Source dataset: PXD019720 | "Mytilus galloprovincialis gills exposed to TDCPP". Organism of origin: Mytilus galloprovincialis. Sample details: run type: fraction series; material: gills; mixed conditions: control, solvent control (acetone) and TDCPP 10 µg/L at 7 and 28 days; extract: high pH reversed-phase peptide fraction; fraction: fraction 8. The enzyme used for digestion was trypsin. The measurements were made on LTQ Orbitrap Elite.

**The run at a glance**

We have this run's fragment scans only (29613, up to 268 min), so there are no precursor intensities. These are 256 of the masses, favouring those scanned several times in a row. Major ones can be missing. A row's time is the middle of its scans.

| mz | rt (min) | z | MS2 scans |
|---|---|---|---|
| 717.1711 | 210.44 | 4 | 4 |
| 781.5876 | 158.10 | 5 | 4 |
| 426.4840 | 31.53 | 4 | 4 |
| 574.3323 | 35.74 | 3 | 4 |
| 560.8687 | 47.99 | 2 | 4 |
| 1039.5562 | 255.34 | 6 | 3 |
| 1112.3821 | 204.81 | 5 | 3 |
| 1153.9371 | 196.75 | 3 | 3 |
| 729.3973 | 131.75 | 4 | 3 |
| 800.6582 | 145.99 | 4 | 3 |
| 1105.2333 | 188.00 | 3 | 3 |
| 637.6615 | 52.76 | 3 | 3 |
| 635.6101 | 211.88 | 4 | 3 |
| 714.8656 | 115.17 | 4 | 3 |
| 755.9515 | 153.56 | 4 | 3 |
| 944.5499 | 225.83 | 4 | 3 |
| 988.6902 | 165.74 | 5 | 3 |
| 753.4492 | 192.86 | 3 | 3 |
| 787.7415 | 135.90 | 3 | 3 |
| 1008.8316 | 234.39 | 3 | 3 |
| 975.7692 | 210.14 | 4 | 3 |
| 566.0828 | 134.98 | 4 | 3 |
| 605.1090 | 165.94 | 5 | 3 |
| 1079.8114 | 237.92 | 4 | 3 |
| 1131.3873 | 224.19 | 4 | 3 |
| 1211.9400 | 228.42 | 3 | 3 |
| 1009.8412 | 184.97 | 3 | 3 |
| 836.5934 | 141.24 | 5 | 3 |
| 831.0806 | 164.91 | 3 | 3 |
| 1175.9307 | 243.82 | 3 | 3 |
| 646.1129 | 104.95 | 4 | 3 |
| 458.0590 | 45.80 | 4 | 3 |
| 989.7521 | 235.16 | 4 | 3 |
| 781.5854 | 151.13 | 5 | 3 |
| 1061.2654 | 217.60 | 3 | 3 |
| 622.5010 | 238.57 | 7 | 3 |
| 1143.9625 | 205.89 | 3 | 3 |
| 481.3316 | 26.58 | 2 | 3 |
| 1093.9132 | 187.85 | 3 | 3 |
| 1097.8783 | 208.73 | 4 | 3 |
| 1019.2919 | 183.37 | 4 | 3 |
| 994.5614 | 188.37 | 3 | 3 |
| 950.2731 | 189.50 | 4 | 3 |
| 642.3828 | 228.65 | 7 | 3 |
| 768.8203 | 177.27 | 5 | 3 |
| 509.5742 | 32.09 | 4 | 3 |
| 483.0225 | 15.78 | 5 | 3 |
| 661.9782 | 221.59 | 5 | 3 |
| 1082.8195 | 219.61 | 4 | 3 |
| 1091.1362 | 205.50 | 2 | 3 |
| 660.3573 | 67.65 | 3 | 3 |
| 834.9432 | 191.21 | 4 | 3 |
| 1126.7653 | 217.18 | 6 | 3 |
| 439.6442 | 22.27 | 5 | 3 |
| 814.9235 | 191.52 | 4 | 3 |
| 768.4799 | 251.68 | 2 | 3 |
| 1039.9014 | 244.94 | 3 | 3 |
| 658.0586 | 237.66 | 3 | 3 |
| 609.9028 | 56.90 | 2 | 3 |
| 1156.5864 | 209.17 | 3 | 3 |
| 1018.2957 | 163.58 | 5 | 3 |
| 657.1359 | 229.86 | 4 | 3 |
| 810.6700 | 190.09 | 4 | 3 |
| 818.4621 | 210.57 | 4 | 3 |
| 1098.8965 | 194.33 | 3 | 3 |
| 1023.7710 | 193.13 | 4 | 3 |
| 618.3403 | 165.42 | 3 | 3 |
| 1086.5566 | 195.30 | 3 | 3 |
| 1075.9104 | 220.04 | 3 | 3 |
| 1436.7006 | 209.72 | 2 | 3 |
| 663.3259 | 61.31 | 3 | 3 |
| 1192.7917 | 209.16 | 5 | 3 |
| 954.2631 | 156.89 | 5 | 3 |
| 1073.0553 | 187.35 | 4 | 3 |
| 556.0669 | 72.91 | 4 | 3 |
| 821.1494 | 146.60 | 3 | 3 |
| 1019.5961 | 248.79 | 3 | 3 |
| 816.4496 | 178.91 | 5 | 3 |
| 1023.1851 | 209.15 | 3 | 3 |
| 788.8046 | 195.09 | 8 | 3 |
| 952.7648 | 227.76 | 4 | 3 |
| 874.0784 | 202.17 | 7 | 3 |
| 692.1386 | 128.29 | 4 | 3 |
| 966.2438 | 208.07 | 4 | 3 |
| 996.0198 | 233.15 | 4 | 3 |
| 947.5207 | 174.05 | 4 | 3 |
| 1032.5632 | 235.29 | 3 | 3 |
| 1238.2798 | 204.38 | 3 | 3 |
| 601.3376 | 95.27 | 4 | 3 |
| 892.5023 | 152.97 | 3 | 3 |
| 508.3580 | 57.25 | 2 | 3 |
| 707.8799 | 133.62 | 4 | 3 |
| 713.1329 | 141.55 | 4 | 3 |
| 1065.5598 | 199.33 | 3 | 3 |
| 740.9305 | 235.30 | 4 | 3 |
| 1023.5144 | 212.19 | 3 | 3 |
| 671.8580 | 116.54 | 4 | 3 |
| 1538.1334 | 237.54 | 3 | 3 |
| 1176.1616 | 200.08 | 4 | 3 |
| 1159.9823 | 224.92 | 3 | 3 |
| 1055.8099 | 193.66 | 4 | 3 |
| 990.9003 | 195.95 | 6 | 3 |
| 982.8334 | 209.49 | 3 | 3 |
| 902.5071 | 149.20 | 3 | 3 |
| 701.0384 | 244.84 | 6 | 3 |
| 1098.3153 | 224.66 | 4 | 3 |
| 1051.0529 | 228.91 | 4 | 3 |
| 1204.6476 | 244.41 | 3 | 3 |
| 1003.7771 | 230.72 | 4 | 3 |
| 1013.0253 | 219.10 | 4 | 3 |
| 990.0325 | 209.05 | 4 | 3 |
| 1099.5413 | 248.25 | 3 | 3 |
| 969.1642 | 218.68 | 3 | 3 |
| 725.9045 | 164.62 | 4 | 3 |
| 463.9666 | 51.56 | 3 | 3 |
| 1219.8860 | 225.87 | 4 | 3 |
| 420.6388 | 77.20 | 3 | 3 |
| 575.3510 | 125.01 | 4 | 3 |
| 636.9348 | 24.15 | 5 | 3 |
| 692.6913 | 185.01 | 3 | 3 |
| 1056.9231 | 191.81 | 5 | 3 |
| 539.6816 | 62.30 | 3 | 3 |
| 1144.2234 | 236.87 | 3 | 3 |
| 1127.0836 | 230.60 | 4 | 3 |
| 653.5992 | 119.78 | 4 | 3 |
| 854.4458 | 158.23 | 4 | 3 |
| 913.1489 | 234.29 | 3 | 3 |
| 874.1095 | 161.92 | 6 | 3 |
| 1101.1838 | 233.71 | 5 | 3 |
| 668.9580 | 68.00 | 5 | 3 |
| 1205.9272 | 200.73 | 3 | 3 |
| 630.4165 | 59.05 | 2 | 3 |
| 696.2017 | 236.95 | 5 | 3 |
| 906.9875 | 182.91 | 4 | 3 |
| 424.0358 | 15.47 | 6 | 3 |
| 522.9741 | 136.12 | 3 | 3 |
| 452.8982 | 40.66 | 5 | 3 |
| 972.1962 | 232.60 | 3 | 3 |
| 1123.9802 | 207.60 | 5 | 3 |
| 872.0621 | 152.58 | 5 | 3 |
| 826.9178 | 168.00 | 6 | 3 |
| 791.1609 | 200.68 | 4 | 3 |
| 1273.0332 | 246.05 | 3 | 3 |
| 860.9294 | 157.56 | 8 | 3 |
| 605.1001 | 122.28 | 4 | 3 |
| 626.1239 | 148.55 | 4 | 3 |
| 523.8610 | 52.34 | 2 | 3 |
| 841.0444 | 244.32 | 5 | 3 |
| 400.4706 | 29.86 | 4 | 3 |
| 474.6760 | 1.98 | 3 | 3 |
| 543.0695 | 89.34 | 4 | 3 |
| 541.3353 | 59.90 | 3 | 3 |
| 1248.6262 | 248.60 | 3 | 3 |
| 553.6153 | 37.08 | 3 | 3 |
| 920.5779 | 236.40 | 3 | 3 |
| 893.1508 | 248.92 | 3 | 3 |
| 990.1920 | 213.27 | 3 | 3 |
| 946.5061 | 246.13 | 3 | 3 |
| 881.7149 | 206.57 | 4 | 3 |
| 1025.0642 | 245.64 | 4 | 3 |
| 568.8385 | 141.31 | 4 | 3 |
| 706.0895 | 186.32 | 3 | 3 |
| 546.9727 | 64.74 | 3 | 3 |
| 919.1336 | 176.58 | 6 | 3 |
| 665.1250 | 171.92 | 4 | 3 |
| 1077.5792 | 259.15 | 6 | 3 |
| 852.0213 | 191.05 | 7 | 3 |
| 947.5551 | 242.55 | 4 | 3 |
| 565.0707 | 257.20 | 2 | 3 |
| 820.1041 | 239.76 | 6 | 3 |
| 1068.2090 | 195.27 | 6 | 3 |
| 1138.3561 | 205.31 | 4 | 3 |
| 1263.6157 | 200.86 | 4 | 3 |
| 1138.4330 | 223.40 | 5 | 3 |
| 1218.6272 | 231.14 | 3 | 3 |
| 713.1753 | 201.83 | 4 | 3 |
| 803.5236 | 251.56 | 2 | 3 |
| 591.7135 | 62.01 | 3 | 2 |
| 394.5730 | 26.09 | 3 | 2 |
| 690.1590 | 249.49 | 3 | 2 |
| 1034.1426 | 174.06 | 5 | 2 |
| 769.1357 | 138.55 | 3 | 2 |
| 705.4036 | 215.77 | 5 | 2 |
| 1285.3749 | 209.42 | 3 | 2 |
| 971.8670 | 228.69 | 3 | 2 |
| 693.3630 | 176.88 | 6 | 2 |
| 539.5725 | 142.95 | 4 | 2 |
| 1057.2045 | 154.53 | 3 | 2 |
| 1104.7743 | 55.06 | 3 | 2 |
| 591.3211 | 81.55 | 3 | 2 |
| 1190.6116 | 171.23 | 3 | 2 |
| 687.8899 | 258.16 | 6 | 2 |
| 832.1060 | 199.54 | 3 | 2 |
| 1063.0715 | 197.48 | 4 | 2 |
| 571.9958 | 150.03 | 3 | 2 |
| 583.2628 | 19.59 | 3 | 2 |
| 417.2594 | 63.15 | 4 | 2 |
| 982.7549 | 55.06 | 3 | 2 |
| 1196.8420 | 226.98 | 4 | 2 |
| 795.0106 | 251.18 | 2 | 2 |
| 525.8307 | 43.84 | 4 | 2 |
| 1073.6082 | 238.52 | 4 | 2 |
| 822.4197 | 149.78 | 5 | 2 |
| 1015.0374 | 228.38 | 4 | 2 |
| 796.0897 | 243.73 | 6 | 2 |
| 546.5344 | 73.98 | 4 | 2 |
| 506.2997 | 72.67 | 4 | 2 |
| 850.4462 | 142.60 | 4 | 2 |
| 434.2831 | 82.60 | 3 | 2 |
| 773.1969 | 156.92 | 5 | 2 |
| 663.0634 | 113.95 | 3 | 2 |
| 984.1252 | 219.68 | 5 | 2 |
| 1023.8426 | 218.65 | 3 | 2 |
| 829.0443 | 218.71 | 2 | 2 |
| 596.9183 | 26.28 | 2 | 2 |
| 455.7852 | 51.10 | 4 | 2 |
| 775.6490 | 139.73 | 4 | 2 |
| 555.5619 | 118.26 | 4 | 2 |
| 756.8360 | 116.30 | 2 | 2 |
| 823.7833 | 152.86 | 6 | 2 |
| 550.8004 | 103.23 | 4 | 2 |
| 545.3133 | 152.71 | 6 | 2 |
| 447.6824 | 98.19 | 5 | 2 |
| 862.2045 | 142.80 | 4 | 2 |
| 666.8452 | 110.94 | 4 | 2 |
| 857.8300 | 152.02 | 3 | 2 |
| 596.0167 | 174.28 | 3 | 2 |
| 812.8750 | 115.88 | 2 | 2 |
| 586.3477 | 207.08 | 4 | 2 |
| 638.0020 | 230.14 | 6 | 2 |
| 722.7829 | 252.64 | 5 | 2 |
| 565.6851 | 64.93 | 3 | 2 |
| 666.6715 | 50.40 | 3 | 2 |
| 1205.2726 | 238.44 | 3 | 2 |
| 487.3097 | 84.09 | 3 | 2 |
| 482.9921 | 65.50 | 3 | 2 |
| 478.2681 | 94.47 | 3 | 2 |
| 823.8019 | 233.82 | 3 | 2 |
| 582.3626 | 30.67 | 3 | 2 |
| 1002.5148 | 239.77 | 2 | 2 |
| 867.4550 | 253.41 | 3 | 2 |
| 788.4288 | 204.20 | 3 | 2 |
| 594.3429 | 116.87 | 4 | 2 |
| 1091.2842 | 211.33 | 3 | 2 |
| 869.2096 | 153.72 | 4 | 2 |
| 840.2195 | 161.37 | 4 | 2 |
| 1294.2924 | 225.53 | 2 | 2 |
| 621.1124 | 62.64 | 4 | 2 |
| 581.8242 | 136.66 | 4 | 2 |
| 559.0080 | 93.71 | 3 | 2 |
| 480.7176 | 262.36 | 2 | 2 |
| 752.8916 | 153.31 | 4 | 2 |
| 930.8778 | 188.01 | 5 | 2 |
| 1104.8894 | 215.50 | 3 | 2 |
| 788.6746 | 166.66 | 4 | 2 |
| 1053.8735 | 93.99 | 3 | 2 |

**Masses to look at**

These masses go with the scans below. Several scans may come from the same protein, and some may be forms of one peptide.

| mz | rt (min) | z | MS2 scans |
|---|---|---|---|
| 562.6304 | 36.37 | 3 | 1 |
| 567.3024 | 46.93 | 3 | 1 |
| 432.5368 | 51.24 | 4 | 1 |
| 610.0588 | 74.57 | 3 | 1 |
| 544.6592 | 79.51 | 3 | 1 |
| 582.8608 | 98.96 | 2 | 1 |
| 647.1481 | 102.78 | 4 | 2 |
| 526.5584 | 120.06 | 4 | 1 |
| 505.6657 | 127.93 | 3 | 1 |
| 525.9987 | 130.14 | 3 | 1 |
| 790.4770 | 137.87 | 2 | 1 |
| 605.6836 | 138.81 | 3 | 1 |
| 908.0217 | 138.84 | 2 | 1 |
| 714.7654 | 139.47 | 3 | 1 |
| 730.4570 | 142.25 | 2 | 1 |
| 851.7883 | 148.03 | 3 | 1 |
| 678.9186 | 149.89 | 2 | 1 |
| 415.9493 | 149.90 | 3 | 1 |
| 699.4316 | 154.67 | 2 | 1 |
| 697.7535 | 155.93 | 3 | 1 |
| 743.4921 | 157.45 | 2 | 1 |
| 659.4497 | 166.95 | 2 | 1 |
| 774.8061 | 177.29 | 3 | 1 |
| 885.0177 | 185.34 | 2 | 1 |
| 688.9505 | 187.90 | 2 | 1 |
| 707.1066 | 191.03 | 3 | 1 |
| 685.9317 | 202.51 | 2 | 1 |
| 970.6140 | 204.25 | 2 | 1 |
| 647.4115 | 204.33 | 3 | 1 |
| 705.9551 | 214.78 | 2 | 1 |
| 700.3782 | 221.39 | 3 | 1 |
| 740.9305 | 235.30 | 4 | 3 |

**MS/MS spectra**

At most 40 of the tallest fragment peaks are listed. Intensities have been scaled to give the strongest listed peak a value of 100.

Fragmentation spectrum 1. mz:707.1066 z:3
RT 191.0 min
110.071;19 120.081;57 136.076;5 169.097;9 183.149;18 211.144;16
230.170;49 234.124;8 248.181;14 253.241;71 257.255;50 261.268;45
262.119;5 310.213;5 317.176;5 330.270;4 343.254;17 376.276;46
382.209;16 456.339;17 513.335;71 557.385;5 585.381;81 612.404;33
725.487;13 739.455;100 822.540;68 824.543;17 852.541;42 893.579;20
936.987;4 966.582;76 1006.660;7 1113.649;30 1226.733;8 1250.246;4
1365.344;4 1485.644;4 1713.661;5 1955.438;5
Match: (tmt)-ILEPGINFLAPIVHK(tmt)
Reliability: 99%
Protein: Stomatin-like 2-like protein (AM593_06195, A0A3L5TTK6)
Labelled peaks: 739.455 is b5 | 585.381 is b3 | 966.582 is b7 | 513.335 is y2 | 822.540 is y5 | 120.081 is imm(F) | 230.170 is tag ion | 376.276 is y1 | 852.541 is b6 | 612.404 is y3 | 1113.649 is b8 | 893.579 is y6 | 110.071 is imm(H) | 183.149 is int(PI-CO) | 343.254 is b1 | 456.339 is b2 | 824.543 is a6 | 382.209 is int(PGIN) | 211.144 is int(PI) | 725.487 is y4 | 169.097 is int(AP) | 1226.733 is b9 | 234.124 is int(NF-CO) | 1006.660 is y7 | 262.119 is int(NF) | 310.213 is int(PIV) | 557.385 is a3

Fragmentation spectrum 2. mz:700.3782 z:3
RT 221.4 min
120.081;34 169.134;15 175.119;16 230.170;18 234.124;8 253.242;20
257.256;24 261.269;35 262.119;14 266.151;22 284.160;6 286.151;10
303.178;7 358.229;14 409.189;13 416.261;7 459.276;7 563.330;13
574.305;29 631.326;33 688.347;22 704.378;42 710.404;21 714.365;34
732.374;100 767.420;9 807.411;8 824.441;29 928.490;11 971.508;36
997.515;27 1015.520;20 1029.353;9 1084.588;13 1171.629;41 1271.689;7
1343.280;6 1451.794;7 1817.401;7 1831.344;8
Match: (tmt)-QTDGTPVSLFNFFIQR
Reliability: 99%
Protein: Dynein heavy chain, axonemal (MGAL_10B002920, A0A8B6BVQ6)
Labelled peaks: 732.374 is b5 | 704.378 is a5 | 1171.629 is y9 | 971.508 is y7 | 714.365 is b5-H2O | 120.081 is imm(F) | 631.326 is b4 | 824.441 is y6 | 574.305 is b3 | 997.515 is b8-H2O | 266.151 is int(PVS-H2O) | 710.404 is y5 | 1015.520 is b8 | 230.170 is tag ion | 175.119 is y1 | 262.119 is int(FN) | 358.229 is b1 | 1084.588 is y8 | 563.330 is y4 | 409.189 is int(FNF) | 928.490 is b7 | 286.151 is y2-NH3 | 234.124 is int(FN-CO) | 807.411 is y6-NH3 | 459.276 is b2 | 416.261 is y3 | 303.178 is y2 | 284.160 is int(PVS)

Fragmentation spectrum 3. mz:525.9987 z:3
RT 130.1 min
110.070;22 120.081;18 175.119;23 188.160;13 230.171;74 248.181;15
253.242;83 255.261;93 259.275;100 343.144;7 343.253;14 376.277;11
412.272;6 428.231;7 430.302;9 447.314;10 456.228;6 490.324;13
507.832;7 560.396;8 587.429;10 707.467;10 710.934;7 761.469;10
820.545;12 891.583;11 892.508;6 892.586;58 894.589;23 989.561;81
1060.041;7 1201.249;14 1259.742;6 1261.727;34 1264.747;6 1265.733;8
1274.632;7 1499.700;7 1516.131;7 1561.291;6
Match: (tmt)-K(tmt)PMNLVLFR
Reliability: 98%
Protein: Dynein heavy chain, axonemal (MGAL_10B002920, A0A8B6BVQ6)
Labelled peaks: 989.561 is y8 | 230.171 is tag ion | 175.119 is y1 | 120.081 is imm(F) | 761.469 is y6 | 587.429 is b1 | 892.508 is y7

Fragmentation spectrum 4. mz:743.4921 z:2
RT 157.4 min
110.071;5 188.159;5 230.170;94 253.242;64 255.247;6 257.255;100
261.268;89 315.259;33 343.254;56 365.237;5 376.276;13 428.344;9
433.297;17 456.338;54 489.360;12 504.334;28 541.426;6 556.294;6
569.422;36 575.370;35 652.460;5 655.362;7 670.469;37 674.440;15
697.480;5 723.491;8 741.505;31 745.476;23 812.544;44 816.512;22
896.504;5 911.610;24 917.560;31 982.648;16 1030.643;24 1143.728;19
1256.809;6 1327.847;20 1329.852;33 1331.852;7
Match: (tmt)-LLLTAAVAAGK(tmt)
Reliability: 95%
Protein: Chitinase (MGAL_10B011219, A0A8B6E560)
Labelled peaks: 230.170 is tag ion | 343.254 is b1 | 456.338 is b2 | 812.544 is b6 | 670.469 is b4 | 569.422 is b3 | 575.370 is y4 | 315.259 is a1 | 917.560 is y8 | 741.505 is b5 | 504.334 is y3 | 911.610 is b7 | 1030.643 is y9 | 745.476 is y6 | 816.512 is y7 | 1143.728 is y10 | 433.297 is y2 | 982.648 is b8 | 674.440 is y5 | 376.276 is y1 | 428.344 is a2 | 723.491 is b5-H2O | 541.426 is a3 | 652.460 is b4-H2O

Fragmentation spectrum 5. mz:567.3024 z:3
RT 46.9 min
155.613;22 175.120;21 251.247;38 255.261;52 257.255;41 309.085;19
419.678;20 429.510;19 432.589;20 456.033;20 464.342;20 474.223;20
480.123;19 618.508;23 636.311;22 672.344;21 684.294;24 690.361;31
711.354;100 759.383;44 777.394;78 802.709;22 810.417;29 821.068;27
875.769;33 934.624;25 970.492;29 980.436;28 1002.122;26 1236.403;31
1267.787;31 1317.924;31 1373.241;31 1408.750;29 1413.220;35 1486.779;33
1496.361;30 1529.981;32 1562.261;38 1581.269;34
Match: (tmt)-AGSASSSLVGSPAHSR
Reliability: 90%
Protein: dynamin GTPase (MGAL_10B014411, A0A8B6E6Z9)
Labelled peaks: 711.354 is y7 | 777.394 is b7 | 759.383 is b7-H2O | 690.361 is b6 | 810.417 is y8 | 672.344 is b6-H2O | 175.120 is y1

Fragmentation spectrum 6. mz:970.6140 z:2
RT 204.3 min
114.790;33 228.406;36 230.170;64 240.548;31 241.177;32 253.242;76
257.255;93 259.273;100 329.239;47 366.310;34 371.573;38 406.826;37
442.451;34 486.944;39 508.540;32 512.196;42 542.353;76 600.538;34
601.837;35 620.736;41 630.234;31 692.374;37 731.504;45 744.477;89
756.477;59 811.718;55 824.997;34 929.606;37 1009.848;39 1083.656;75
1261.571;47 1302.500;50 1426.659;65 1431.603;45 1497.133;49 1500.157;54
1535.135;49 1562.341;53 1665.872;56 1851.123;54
Match: (tmt)-VVNLTLVDLPGLTK(tmt)
Reliability: 90%
Protein: dynamin GTPase (MGAL_10B014411, A0A8B6E6Z9)
Labelled peaks: 744.477 is y5 | 542.353 is b3 | 1083.656 is b8 | 230.170 is tag ion | 756.477 is b5 | 329.239 is b1

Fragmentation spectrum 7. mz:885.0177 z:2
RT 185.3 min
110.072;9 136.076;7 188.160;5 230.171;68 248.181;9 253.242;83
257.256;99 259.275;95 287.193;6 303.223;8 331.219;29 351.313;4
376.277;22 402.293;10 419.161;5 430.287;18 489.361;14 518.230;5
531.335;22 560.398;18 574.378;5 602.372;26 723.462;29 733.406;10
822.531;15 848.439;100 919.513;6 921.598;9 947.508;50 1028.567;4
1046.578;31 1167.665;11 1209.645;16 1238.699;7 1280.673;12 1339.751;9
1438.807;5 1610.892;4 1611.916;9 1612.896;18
Match: (tmt)-TVTAMDVVYALK(tmt)
Reliability: 99%
Protein: Histone H4 (Q6WV90)
Labelled peaks: 848.439 is b6 | 230.171 is tag ion | 947.508 is b7 | 1046.578 is b8 | 723.462 is y4 | 331.219 is b1 | 602.372 is b4 | 376.277 is y1 | 531.335 is b3 | 430.287 is b2 | 560.398 is y3 | 1209.645 is b9 | 822.531 is y5 | 489.361 is y2 | 1280.673 is b10 | 1167.665 is y8 | 402.293 is a2 | 733.406 is b5 | 921.598 is y6 | 1339.751 is y10 | 303.223 is a1 | 136.076 is imm(Y) | 1238.699 is y9 | 919.513 is a7 | 574.378 is a4 | 1438.807 is y11 | 419.161 is int(TAMD) | 1028.567 is b8-H2O

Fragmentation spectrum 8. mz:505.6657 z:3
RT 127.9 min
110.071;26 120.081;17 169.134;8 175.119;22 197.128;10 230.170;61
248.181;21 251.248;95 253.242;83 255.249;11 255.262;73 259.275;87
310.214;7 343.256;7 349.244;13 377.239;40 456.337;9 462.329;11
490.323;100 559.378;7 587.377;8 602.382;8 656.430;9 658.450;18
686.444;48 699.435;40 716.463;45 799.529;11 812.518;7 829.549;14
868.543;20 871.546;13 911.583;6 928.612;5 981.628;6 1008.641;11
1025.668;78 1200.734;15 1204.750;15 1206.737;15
Match: (tmt)-FLPVLPSK(tmt)R
Reliability: 99%
Protein: Dynein heavy chain, axonemal (MGAL_10B002920, A0A8B6BVQ6)
Labelled peaks: 490.323 is b2 | 1025.668 is y7 | 230.170 is tag ion | 686.444 is b4 | 716.463 is y4 | 699.435 is y4-NH3 | 377.239 is b1 | 175.119 is y1 | 658.450 is a4 | 120.081 is imm(F) | 829.549 is y5 | 349.244 is a1 | 799.529 is b5 | 1008.641 is y7-NH3 | 462.329 is a2 | 197.128 is int(PV) | 602.382 is y3-NH3 | 169.134 is int(PV-CO) | 587.377 is b3 | 559.378 is a3 | 310.214 is int(LPV) | 812.518 is y5-NH3 | 911.583 is y6-NH3 | 928.612 is y6

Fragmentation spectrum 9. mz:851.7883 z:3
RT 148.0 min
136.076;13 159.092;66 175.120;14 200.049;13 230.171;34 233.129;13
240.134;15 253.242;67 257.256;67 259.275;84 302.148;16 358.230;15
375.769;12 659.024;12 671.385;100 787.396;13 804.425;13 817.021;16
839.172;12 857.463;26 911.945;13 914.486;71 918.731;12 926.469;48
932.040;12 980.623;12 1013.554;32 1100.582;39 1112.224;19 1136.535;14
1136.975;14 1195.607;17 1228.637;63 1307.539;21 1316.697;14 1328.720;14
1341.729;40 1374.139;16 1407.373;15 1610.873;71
Match: (tmt)-QNWERPTAIQSVGWPAALSGR
Reliability: 99%
Protein: RNA helicase (AM593_04295, A0A3L5TU64)
Labelled peaks: 671.385 is y7 | 1610.873 is y16 | 914.486 is y9 | 159.092 is imm(W) | 1228.637 is y12 | 926.469 is b5-NH3 | 1341.729 is y13 | 1100.582 is y11 | 230.171 is tag ion | 1013.554 is y10 | 857.463 is y8 | 1195.607 is b8-NH3 | 302.148 is y3-NH3 | 240.134 is int(PAA) | 358.230 is b1 | 175.120 is y1 | 787.396 is b4

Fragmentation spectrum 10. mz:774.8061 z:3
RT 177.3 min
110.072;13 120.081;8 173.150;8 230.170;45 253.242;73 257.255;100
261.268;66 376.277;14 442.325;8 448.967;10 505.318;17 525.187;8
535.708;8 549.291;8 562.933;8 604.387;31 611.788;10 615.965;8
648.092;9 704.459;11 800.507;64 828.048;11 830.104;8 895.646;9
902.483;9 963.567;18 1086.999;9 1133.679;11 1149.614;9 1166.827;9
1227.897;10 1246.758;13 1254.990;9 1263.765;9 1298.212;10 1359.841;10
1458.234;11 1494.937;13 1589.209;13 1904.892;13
Match: (tmt)-FGDK(tmt)LNLLYPVVEK(tmt)
Reliability: 99%
Protein: glutamate synthase (ferredoxin) (MGAL_10B086331, A0A8B6E3G0)
Labelled peaks: 800.507 is y5 | 230.170 is tag ion | 604.387 is y3 | 963.567 is y6 | 505.318 is y2 | 376.277 is y1 | 1246.758 is b7 | 1133.679 is b6 | 1359.841 is b8 | 120.081 is imm(F) | 549.291 is b3

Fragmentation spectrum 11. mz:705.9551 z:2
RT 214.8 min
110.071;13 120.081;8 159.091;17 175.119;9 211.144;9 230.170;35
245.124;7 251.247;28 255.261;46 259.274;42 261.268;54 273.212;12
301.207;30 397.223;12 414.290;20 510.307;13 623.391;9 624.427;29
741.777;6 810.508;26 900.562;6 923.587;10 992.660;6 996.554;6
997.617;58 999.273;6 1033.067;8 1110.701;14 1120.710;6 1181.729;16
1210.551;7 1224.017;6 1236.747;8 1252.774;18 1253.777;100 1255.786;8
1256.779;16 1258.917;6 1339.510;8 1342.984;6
Match: (tmt)-AIPLWLLLSR
Reliability: 99%
Protein: Pre-mRNA-processing factor 6 (MGAL_10B034149, A0A8B6GAM7)
Labelled peaks: 997.617 is y8 | 230.170 is tag ion | 301.207 is b1 | 624.427 is b4 | 810.508 is b5 | 414.290 is b2 | 159.091 is imm(W) | 1110.701 is y9 | 510.307 is int(IPLW) | 273.212 is a1 | 397.223 is int(PLW) | 923.587 is b6 | 623.391 is int(PLWLL) | 175.119 is y1 | 245.124 is y2-NH3 | 900.562 is y7

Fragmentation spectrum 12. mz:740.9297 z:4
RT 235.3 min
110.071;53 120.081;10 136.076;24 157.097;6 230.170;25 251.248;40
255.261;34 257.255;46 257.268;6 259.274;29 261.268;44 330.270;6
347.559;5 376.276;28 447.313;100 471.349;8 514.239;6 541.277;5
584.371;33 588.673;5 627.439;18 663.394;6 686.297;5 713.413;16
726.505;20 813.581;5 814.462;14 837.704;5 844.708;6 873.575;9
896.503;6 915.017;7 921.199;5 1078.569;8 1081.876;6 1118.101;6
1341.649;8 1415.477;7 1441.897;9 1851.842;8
Match: GVLK(tmt)VFLENVIRDAVTYTEHAK(tmt)
Reliability: 99%
Protein: Histone H4 (Q6WV90)
Labelled peaks: 447.313 is y2 | 110.071 is imm(H) | 584.371 is y3 | 376.276 is y1 | 230.170 is tag ion | 136.076 is imm(Y) | 726.505 is b5 | 627.439 is b4 | 713.413 is y4 | 814.462 is y5 | 120.081 is imm(F) | 873.575 is b6 | 1441.897 is b11 | 471.349 is int(LK(tmt)) | 1078.569 is y7 | 1118.101 is y17++ | 157.097 is b2

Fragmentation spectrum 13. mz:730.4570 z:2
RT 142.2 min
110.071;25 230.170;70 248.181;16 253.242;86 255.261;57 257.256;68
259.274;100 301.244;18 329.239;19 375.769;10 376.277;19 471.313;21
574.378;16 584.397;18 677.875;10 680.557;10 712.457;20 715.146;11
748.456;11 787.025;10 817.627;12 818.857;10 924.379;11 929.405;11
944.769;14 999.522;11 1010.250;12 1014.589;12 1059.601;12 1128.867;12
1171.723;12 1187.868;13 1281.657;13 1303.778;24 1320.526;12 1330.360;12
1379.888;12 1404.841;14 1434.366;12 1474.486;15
Match: (tmt)-VAALQC(cam)LVK(tmt)
Reliability: 90%
Protein: Importin N-terminal domain-containing protein (MGAL_10B008018, A0A8B6EVV6)
Labelled peaks: 230.170 is tag ion | 471.313 is b3 | 712.457 is b5 | 329.239 is b1 | 376.277 is y1 | 301.244 is a1 | 584.397 is b4 | 748.456 is y4

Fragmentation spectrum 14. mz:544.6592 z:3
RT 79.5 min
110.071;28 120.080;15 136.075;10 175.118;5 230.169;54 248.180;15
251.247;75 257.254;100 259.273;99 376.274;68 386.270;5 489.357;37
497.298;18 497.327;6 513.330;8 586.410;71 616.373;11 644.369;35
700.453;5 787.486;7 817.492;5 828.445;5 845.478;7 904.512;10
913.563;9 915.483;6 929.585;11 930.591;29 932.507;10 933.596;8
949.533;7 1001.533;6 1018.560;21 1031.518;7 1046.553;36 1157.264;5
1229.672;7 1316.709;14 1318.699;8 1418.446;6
Match: (tmt)-RQFPSSNPLK(tmt)
Reliability: 99%
Protein: PDZ GRASP-type domain-containing protein (MGAL_10B008365, A0A8B6BRR1)
Labelled peaks: 586.410 is y3 | 376.274 is y1 | 230.169 is tag ion | 489.357 is y2 | 1046.553 is b7 | 644.369 is b3-NH3 | 1018.560 is a7 | 497.298 is b2-NH3 | 120.080 is imm(F) | 932.507 is b6 | 904.512 is a6 | 845.478 is b5 | 1229.672 is y9-NH3 | 787.486 is y5 | 915.483 is b6-NH3 | 828.445 is b5-NH3 | 386.270 is b1 | 700.453 is y4

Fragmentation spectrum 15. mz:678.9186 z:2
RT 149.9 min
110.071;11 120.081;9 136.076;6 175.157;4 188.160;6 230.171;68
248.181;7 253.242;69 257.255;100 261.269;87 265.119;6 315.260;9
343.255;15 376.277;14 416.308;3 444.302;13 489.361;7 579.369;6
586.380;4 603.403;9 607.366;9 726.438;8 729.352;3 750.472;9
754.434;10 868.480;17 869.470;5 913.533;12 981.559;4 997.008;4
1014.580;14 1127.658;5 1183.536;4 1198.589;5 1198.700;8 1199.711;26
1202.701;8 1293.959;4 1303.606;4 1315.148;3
Match: (tmt)-LTYFNLK(tmt)
Reliability: 99%
Protein: Prostaglandin-H2 D-isomerase / glutathione transferase (MGAL_10B080420, A0A8B6C949)
Labelled peaks: 230.171 is tag ion | 868.480 is b5 | 343.255 is b1 | 1014.580 is y6 | 376.277 is y1 | 444.302 is b2 | 913.533 is y5 | 754.434 is b4 | 750.472 is y4 | 607.366 is b3 | 120.081 is imm(F) | 603.403 is y3 | 315.260 is a1 | 726.438 is a4 | 489.361 is y2 | 136.076 is imm(Y) | 579.369 is a3 | 981.559 is b6 | 586.380 is y3-NH3 | 416.308 is a2

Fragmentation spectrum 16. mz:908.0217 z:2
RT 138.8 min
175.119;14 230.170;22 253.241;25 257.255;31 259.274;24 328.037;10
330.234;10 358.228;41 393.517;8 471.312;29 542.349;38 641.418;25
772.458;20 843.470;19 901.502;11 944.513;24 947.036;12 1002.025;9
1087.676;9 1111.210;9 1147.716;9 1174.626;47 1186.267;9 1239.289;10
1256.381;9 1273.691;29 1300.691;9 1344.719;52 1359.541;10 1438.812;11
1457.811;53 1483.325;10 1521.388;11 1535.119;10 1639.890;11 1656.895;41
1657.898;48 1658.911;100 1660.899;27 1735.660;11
Match: (tmt)-QLAVMVTPGVSQSLR
Reliability: 99%
Protein: glycogenin glucosyltransferase (MGAL_10B032367, A0A8B6FJH9)
Labelled peaks: 1457.811 is y14 | 1344.719 is y13 | 1174.626 is y11 | 358.228 is b1 | 542.349 is b3 | 1273.691 is y12 | 471.312 is b2 | 641.418 is b4 | 944.513 is y9 | 230.170 is tag ion | 772.458 is b5 | 843.470 is y8 | 175.119 is y1 | 330.234 is a1

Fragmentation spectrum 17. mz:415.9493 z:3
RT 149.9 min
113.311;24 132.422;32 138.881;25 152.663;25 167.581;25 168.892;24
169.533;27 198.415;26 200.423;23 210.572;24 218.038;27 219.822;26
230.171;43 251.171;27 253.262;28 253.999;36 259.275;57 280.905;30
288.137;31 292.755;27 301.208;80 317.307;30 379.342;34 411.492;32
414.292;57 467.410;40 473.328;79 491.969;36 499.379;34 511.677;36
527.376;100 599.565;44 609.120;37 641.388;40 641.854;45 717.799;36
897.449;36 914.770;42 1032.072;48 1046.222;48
Match: (tmt)-ALLFVPK(tmt)
Reliability: 85%
Next best: none of these (15%)
Protein: Heat shock protein 90 (hsp90-2, C0Z203)
Labelled peaks: 527.376 is b3 | 301.208 is b1 | 473.328 is y2 | 414.292 is b2 | 230.171 is tag ion | 499.379 is a3

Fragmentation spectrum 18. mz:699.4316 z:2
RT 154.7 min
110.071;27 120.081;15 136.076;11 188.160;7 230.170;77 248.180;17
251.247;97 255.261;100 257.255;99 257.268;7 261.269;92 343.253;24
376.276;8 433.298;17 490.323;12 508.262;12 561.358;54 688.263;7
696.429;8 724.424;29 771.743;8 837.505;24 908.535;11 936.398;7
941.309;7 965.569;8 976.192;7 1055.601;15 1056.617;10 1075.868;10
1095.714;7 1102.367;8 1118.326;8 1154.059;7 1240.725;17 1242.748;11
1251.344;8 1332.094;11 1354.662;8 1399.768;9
Match: (tmt)-LFAYIQGK(tmt)
Reliability: 99%
Protein: Heme-binding protein 2 (MGAL_10B078642, A0A8B6H3W8)
Labelled peaks: 230.170 is tag ion | 561.358 is b3 | 724.424 is b4 | 343.253 is b1 | 837.505 is b5 | 433.298 is y2 | 1055.601 is y7 | 120.081 is imm(F) | 490.323 is b2 | 136.076 is imm(Y) | 908.535 is y6 | 376.276 is y1 | 696.429 is a4 | 965.569 is b6

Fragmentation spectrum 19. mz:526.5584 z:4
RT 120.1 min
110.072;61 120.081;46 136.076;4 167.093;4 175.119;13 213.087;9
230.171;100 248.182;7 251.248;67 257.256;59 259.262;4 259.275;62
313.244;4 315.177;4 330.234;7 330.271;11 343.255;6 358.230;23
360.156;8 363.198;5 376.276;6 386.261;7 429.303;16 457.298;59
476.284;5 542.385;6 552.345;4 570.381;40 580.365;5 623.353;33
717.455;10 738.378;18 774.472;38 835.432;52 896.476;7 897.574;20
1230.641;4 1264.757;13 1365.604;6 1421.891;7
Match: (tmt)-GAVLFGHK(tmt)PDFITSR
Reliability: 99%
Protein: Uncharacterized protein (MGAL_10B061245, A0A8B6GU79)
Labelled peaks: 230.171 is tag ion | 110.072 is imm(H) | 457.298 is b3 | 835.432 is y7 | 120.081 is imm(F) | 570.381 is b4 | 774.472 is b6 | 623.353 is y5 | 358.230 is b2 | 738.378 is y6 | 429.303 is a3 | 175.119 is y1 | 717.455 is b5 | 213.087 is int(PD) | 360.156 is int(PDF) | 330.234 is a2 | 542.385 is a4 | 363.198 is y3 | 476.284 is y4 | 552.345 is int(GHK(tmt))

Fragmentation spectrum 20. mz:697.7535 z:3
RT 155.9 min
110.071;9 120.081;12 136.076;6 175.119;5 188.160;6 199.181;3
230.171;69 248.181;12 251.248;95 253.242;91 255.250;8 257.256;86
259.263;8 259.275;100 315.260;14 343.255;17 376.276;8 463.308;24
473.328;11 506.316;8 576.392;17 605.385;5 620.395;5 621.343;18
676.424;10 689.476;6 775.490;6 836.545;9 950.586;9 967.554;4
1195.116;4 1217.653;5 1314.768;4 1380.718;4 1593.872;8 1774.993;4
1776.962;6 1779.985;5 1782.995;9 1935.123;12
Match: (tmt)-IYDK(tmt)YNFLISK(tmt)
Reliability: 99%
Protein: Dynein heavy chain, axonemal (MGAL_10B002920, A0A8B6BVQ6)
Labelled peaks: 230.171 is tag ion | 463.308 is y2 | 621.343 is b3 | 576.392 is y3 | 343.255 is b1 | 315.260 is a1 | 120.081 is imm(F) | 836.545 is y5 | 950.586 is y6 | 376.276 is y1 | 506.316 is b2 | 689.476 is y4 | 136.076 is imm(Y)

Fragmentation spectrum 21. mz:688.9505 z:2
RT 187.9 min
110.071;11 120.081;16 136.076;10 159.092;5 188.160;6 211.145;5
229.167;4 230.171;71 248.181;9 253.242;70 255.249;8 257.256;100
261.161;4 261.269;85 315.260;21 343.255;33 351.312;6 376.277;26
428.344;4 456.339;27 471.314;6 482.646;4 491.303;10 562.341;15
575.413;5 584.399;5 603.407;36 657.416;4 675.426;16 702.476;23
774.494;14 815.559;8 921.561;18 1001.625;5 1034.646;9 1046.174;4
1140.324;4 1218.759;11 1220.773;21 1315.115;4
Match: (tmt)-LLFVLADK(tmt)
Reliability: 99%
Protein: Prostaglandin-H2 D-isomerase / glutathione transferase (MGAL_10B080420, A0A8B6C949)
Labelled peaks: 230.171 is tag ion | 603.407 is b3 | 343.255 is b1 | 456.339 is b2 | 376.277 is y1 | 702.476 is b4 | 315.260 is a1 | 921.561 is y6 | 120.081 is imm(F) | 675.426 is y4 | 562.341 is y3 | 774.494 is y5 | 491.303 is y2 | 1034.646 is y7 | 815.559 is b5 | 575.413 is a3 | 1001.625 is b7 | 428.344 is a2 | 657.416 is y4-H2O

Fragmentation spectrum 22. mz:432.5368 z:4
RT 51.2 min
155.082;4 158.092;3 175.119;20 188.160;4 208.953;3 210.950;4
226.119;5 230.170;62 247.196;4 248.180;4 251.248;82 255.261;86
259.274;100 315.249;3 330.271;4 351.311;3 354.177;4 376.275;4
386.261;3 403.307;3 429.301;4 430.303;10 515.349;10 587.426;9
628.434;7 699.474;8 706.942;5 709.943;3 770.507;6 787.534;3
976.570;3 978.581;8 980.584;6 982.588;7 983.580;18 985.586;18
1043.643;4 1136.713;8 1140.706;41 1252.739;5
Match: (tmt)-K(tmt)PGAQAALK(tmt)R
Reliability: 90%
Protein: Splicing factor, proline- and glutamine-rich (MGAL_10B093700, A0A8B6G424)
Labelled peaks: 230.170 is tag ion | 1140.706 is y9 | 175.119 is y1 | 515.349 is y2-NH3 | 587.426 is b1 | 699.474 is y4-NH3 | 628.434 is y3-NH3 | 770.507 is y5-NH3 | 1043.643 is y8 | 787.534 is y5 | 158.092 is y1-NH3

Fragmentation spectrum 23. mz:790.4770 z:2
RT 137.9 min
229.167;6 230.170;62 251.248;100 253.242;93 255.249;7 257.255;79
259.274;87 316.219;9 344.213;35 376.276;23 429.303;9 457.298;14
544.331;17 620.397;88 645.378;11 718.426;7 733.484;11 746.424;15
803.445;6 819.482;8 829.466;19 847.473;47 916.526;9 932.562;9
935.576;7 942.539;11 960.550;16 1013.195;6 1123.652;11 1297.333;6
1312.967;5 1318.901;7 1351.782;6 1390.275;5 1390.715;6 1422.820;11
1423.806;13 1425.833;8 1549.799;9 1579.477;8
Match: (tmt)-NLSTTTLPFK(tmt)
Reliability: 99%
Protein: Cilia- and flagella-associated protein 77 (MGAL_10B044027, A0A8B6F8W6)
Labelled peaks: 620.397 is y3 | 230.170 is tag ion | 847.473 is b6 | 344.213 is b1 | 376.276 is y1 | 829.466 is b6-H2O | 544.331 is b3 | 960.550 is b7 | 746.424 is b5 | 457.298 is b2 | 942.539 is b7-H2O | 733.484 is y4 | 1123.652 is y8 | 645.378 is b4 | 429.303 is a2 | 316.219 is a1 | 932.562 is a7 | 819.482 is a6 | 935.576 is y6 | 718.426 is a5

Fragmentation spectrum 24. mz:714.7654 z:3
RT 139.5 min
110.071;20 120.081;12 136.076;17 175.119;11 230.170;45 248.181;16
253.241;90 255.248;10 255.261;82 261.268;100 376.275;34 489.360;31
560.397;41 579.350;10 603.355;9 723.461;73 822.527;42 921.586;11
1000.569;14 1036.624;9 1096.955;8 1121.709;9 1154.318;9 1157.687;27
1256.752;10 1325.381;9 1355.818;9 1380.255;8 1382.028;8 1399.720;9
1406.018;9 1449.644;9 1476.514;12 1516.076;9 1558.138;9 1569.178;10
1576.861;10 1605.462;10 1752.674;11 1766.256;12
Relative to scan 7, this peptide measures about 373.25 Da heavier. The peaks in common include that scan's y1, y2, y3, y4 and y5.
Match: (tmt)-K(tmt)TVTAM(ox)DVVYALK(tmt)
Reliability: 99%
Protein: Histone H4 (Q6WV90)
Labelled peaks: 723.461 is y4 | 230.170 is tag ion | 822.527 is y5 | 560.397 is y3 | 376.275 is y1 | 489.360 is y2 | 1157.687 is b7-CH4SO | 136.076 is imm(Y) | 1036.624 is y7

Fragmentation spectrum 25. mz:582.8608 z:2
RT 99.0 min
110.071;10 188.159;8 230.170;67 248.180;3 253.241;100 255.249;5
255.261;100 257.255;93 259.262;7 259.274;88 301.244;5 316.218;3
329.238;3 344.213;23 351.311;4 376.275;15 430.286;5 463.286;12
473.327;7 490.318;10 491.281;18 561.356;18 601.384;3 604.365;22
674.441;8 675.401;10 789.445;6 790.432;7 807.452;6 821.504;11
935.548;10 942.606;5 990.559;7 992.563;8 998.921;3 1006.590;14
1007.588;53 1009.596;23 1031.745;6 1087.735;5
Match: no peptide assigned

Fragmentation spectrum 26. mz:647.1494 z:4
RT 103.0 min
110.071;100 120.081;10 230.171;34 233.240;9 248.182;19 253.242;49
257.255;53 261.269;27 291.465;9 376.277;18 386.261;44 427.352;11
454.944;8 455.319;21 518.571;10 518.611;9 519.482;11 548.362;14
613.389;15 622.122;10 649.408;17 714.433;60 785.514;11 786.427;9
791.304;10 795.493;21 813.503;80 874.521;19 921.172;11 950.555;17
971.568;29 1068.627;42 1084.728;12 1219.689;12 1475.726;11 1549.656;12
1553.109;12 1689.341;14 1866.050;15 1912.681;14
Match: (tmt)-IQAATVHIPK(tmt)PPPQTTAK(tmt)
Reliability: 99%
Protein: Sperm flagellar protein 2 (MGAL_10B022787, A0A8B6BJV7)
Labelled peaks: 110.071 is imm(H) | 813.503 is b6 | 714.433 is b5 | 1068.627 is y8 | 230.171 is tag ion | 971.568 is y7 | 455.319 is int(PK(tmt)) | 795.493 is b6-H2O | 874.521 is y6 | 376.277 is y1 | 950.555 is b7 | 649.408 is y4 | 613.389 is b4 | 548.362 is y3 | 785.514 is a6

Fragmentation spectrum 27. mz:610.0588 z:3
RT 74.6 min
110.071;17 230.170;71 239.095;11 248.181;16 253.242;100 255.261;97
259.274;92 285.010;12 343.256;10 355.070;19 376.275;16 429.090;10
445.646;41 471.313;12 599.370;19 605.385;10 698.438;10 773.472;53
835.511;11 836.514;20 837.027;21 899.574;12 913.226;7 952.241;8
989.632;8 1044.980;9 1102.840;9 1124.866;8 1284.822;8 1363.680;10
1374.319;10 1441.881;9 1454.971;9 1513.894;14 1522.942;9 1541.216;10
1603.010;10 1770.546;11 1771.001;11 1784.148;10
Match: (tmt)-IQQVK(tmt)PATQK(tmt)
Reliability: 99%
Protein: Tudor domain-containing protein 3 (MGAL_10B080317, A0A8B6H2K8)
Labelled peaks: 230.170 is tag ion | 773.472 is y5 | 599.370 is b3 | 376.275 is y1 | 471.313 is b2 | 698.438 is b4 | 343.256 is b1 | 605.385 is y3

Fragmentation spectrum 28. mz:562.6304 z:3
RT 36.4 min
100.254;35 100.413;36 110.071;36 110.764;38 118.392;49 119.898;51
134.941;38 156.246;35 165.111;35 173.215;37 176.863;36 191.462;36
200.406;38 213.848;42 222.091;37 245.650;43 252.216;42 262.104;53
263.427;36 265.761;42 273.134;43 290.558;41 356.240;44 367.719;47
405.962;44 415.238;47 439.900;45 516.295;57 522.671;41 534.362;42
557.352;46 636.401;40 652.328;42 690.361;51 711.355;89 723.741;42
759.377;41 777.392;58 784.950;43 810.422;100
Match: (tmt)-AGSASSSVVGSPAHSR
Reliability: 90%
Protein: a variant or close relative of dynamin GTPase (MGAL_10B014411, A0A8B6E6Z9)
Labelled peaks: 810.422 is y8 | 711.355 is y7 | 777.392 is b7 | 516.295 is b4 | 262.104 is int(SSS) | 690.361 is b6 | 759.377 is b7-H2O | 110.071 is imm(H)

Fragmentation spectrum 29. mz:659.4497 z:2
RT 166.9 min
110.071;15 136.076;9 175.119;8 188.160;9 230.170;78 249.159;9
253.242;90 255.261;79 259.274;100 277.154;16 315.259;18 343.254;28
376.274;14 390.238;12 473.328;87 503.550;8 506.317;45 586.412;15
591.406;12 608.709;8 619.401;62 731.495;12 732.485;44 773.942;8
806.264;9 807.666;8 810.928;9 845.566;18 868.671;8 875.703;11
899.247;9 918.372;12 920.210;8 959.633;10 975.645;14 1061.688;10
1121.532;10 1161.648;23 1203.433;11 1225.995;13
Match: (tmt)-LYIIIPK(tmt)
Reliability: 50%
Next best: (tmt)-LYILIPK(tmt) (50%)
The I/L forms fit the peaks equally well.
Protein: TIR domain-containing protein (MGAL_10B015396, A0A8B6CSD7)
Labelled peaks, taking the likeliest candidate: 473.328 is y2 | 230.170 is tag ion | 619.401 is b3 | 506.317 is b2 | 732.485 is b4 | 343.254 is b1 | 315.259 is a1 | 845.566 is b5 | 586.412 is y3 | 975.645 is y6 | 376.274 is y1 | 591.406 is a3 | 390.238 is int(YII) | 136.076 is imm(Y)

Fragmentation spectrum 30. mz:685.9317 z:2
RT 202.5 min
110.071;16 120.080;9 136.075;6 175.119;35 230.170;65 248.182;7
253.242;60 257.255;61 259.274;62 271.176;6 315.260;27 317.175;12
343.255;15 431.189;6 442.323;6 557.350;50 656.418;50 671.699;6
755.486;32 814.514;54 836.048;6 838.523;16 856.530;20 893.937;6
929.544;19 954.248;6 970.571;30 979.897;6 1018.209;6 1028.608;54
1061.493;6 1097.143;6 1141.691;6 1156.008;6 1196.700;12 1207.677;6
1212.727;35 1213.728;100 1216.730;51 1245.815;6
Match: (tmt)-IVDVVTNLLR
Reliability: 99%
Protein: dynamin GTPase (MGAL_10B014411, A0A8B6E6Z9)
Labelled peaks: 230.170 is tag ion | 1028.608 is y9 | 814.514 is y7 | 557.350 is b3 | 656.418 is b4 | 175.119 is y1 | 755.486 is b5 | 970.571 is b7 | 315.260 is a1 | 856.530 is b6 | 929.544 is y8 | 838.523 is b6-H2O | 343.255 is b1 | 271.176 is y2-NH3 | 442.323 is b2

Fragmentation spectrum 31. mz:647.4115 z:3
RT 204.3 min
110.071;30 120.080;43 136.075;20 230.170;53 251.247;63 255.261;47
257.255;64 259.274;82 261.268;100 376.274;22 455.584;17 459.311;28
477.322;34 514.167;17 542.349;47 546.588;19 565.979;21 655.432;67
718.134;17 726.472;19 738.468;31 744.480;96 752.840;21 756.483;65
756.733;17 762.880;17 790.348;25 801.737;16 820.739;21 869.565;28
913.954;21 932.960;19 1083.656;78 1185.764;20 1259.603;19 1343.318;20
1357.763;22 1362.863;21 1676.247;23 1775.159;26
Same neutral mass as scan 6, in a different charge state and at about the same time. Recurring here: scan 6's b3, b5, b8 and y5.
Match: (tmt)-VVNLTLVDLPGLTK(tmt)
Reliability: 99%
Protein: dynamin GTPase (MGAL_10B014411, A0A8B6E6Z9)
Labelled peaks: 744.480 is y5 | 1083.656 is b8 | 655.432 is b4 | 756.483 is b5 | 230.170 is tag ion | 542.349 is b3 | 477.322 is y2 | 738.468 is b5-H2O | 869.565 is b6 | 459.311 is y2-H2O | 376.274 is y1 | 726.472 is y5-H2O

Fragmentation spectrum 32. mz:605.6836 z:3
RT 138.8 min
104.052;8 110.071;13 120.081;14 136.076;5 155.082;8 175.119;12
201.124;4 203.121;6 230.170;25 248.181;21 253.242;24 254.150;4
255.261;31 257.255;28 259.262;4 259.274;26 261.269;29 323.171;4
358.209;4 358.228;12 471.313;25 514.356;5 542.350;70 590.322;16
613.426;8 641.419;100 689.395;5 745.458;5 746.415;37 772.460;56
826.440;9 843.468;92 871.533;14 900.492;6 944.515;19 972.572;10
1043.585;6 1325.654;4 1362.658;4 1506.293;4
The same neutral mass as scan 16, at another charge and at about the same time. Shared peaks include scan 16's b1, b2, b3, b4, b5, y1, y8 and y9.
Match: (tmt)-QLAVMVTPGVSQSLR
Reliability: 99%
Protein: glycogenin glucosyltransferase (MGAL_10B032367, A0A8B6FJH9)
Labelled peaks: 641.419 is b4 | 843.468 is y8 | 542.350 is b3 | 772.460 is b5 | 746.415 is y7 | 471.313 is b2 | 230.170 is tag ion | 944.515 is y9 | 590.322 is y5 | 871.533 is b6 | 358.228 is b1 | 175.119 is y1 | 972.572 is b7 | 826.440 is y8-NH3 | 104.052 is imm(M) | 155.082 is int(PG) | 613.426 is a4 | 1043.585 is y10 | 689.395 is y6 | 514.356 is a3 | 201.124 is int(VT) | 358.209 is y3-NH3 | 254.150 is int(PGV)

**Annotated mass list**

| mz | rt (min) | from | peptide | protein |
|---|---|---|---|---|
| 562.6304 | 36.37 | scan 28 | (tmt)-AGSASSSVVGSPAHSR | a variant or close relative of dynamin GTPase (A0A8B6E6Z9) |
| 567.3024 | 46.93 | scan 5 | (tmt)-AGSASSSLVGSPAHSR | dynamin GTPase (A0A8B6E6Z9) |
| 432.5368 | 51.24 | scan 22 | (tmt)-K(tmt)PGAQAALK(tmt)R | Splicing factor, proline- and glutamine-rich (A0A8B6G424) |
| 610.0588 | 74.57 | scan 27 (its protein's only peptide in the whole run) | (tmt)-IQQVK(tmt)PATQK(tmt) | Tudor domain-containing protein 3 (A0A8B6H2K8) (rests on one peptide) |
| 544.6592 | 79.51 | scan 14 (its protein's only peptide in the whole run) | (tmt)-RQFPSSNPLK(tmt) | PDZ GRASP-type domain-containing protein (A0A8B6BRR1) (rests on one peptide) |
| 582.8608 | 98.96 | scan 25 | unknown | - |
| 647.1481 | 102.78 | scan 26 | (tmt)-IQAATVHIPK(tmt)PPPQTTAK(tmt) | Sperm flagellar protein 2 (A0A8B6BJV7) |
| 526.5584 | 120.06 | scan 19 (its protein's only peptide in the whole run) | (tmt)-GAVLFGHK(tmt)PDFITSR | Uncharacterized protein (A0A8B6GU79) (rests on one peptide) |
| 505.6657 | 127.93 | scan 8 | (tmt)-FLPVLPSK(tmt)R | Dynein heavy chain, axonemal (A0A8B6BVQ6) |
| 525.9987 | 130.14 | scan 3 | (tmt)-K(tmt)PMNLVLFR | Dynein heavy chain, axonemal (A0A8B6BVQ6) |
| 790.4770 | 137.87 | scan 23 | (tmt)-NLSTTTLPFK(tmt) | Cilia- and flagella-associated protein 77 (A0A8B6F8W6) |
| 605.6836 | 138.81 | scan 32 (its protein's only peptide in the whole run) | (tmt)-QLAVMVTPGVSQSLR | glycogenin glucosyltransferase (A0A8B6FJH9) (rests on one peptide) |
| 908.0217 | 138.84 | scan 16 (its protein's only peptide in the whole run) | (tmt)-QLAVMVTPGVSQSLR | glycogenin glucosyltransferase (A0A8B6FJH9) (rests on one peptide) |
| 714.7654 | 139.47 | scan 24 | (tmt)-K(tmt)TVTAM(ox)DVVYALK(tmt) | Histone H4 (Q6WV90) |
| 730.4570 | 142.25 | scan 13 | (tmt)-VAALQC(cam)LVK(tmt) | Importin N-terminal domain-containing protein (A0A8B6EVV6) |
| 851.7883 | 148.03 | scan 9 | (tmt)-QNWERPTAIQSVGWPAALSGR | RNA helicase (A0A3L5TU64) |
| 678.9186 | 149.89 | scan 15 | (tmt)-LTYFNLK(tmt) | Prostaglandin-H2 D-isomerase / glutathione transferase (A0A8B6C949) |
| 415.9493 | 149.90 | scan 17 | (tmt)-ALLFVPK(tmt) | hsp90-2 |
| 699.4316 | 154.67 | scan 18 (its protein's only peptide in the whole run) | (tmt)-LFAYIQGK(tmt) | Heme-binding protein 2 (A0A8B6H3W8) (rests on one peptide) |
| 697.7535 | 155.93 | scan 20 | (tmt)-IYDK(tmt)YNFLISK(tmt) | Dynein heavy chain, axonemal (A0A8B6BVQ6) |
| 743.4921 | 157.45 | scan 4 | (tmt)-LLLTAAVAAGK(tmt) | Chitinase (A0A8B6E560) |
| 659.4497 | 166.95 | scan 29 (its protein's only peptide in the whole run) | (tmt)-LYIIIPK(tmt) (I or L uncertain) | TIR domain-containing protein (A0A8B6CSD7) (rests on one peptide) |
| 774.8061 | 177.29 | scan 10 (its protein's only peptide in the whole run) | (tmt)-FGDK(tmt)LNLLYPVVEK(tmt) | glutamate synthase (ferredoxin) (A0A8B6E3G0) (rests on one peptide) |
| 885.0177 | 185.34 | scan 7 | (tmt)-TVTAMDVVYALK(tmt) | Histone H4 (Q6WV90) |
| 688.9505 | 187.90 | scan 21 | (tmt)-LLFVLADK(tmt) | Prostaglandin-H2 D-isomerase / glutathione transferase (A0A8B6C949) |
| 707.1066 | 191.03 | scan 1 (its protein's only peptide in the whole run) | (tmt)-ILEPGINFLAPIVHK(tmt) | Stomatin-like 2-like protein (A0A3L5TTK6) (rests on one peptide) |
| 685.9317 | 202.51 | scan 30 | (tmt)-IVDVVTNLLR | dynamin GTPase (A0A8B6E6Z9) |
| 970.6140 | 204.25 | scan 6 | (tmt)-VVNLTLVDLPGLTK(tmt) | dynamin GTPase (A0A8B6E6Z9) |
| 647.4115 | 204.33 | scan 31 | (tmt)-VVNLTLVDLPGLTK(tmt) | dynamin GTPase (A0A8B6E6Z9) |
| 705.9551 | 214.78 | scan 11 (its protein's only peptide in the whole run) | (tmt)-AIPLWLLLSR | Pre-mRNA-processing factor 6 (A0A8B6GAM7) (rests on one peptide) |
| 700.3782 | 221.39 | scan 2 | (tmt)-QTDGTPVSLFNFFIQR | Dynein heavy chain, axonemal (A0A8B6BVQ6) |
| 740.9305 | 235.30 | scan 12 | GVLK(tmt)VFLENVIRDAVTYTEHAK(tmt) | Histone H4 (Q6WV90) |

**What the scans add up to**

- Scans 2, 3, 8 and 20: 4 peptides of Dynein heavy chain, axonemal (MGAL_10B002920, A0A8B6BVQ6). These scans cover residues 27-35, 482-492, 2299-2307 and 2439-2454 of its 3340 residues.
- Scans 5, 6, 28, 30 and 31: 4 peptides of dynamin GTPase (MGAL_10B014411, A0A8B6E6Z9) or of its close relatives.
- Scans 7, 12 and 24: 3 peptides of Histone H4 (Q6WV90). These scans cover residues 57-78 and 80-92 of its 103 residues.
- Scans 15 and 21: 2 peptides of Prostaglandin-H2 D-isomerase / glutathione transferase (MGAL_10B080420, A0A8B6C949). These scans cover residues 6-12 and 20-27 of its 204 residues.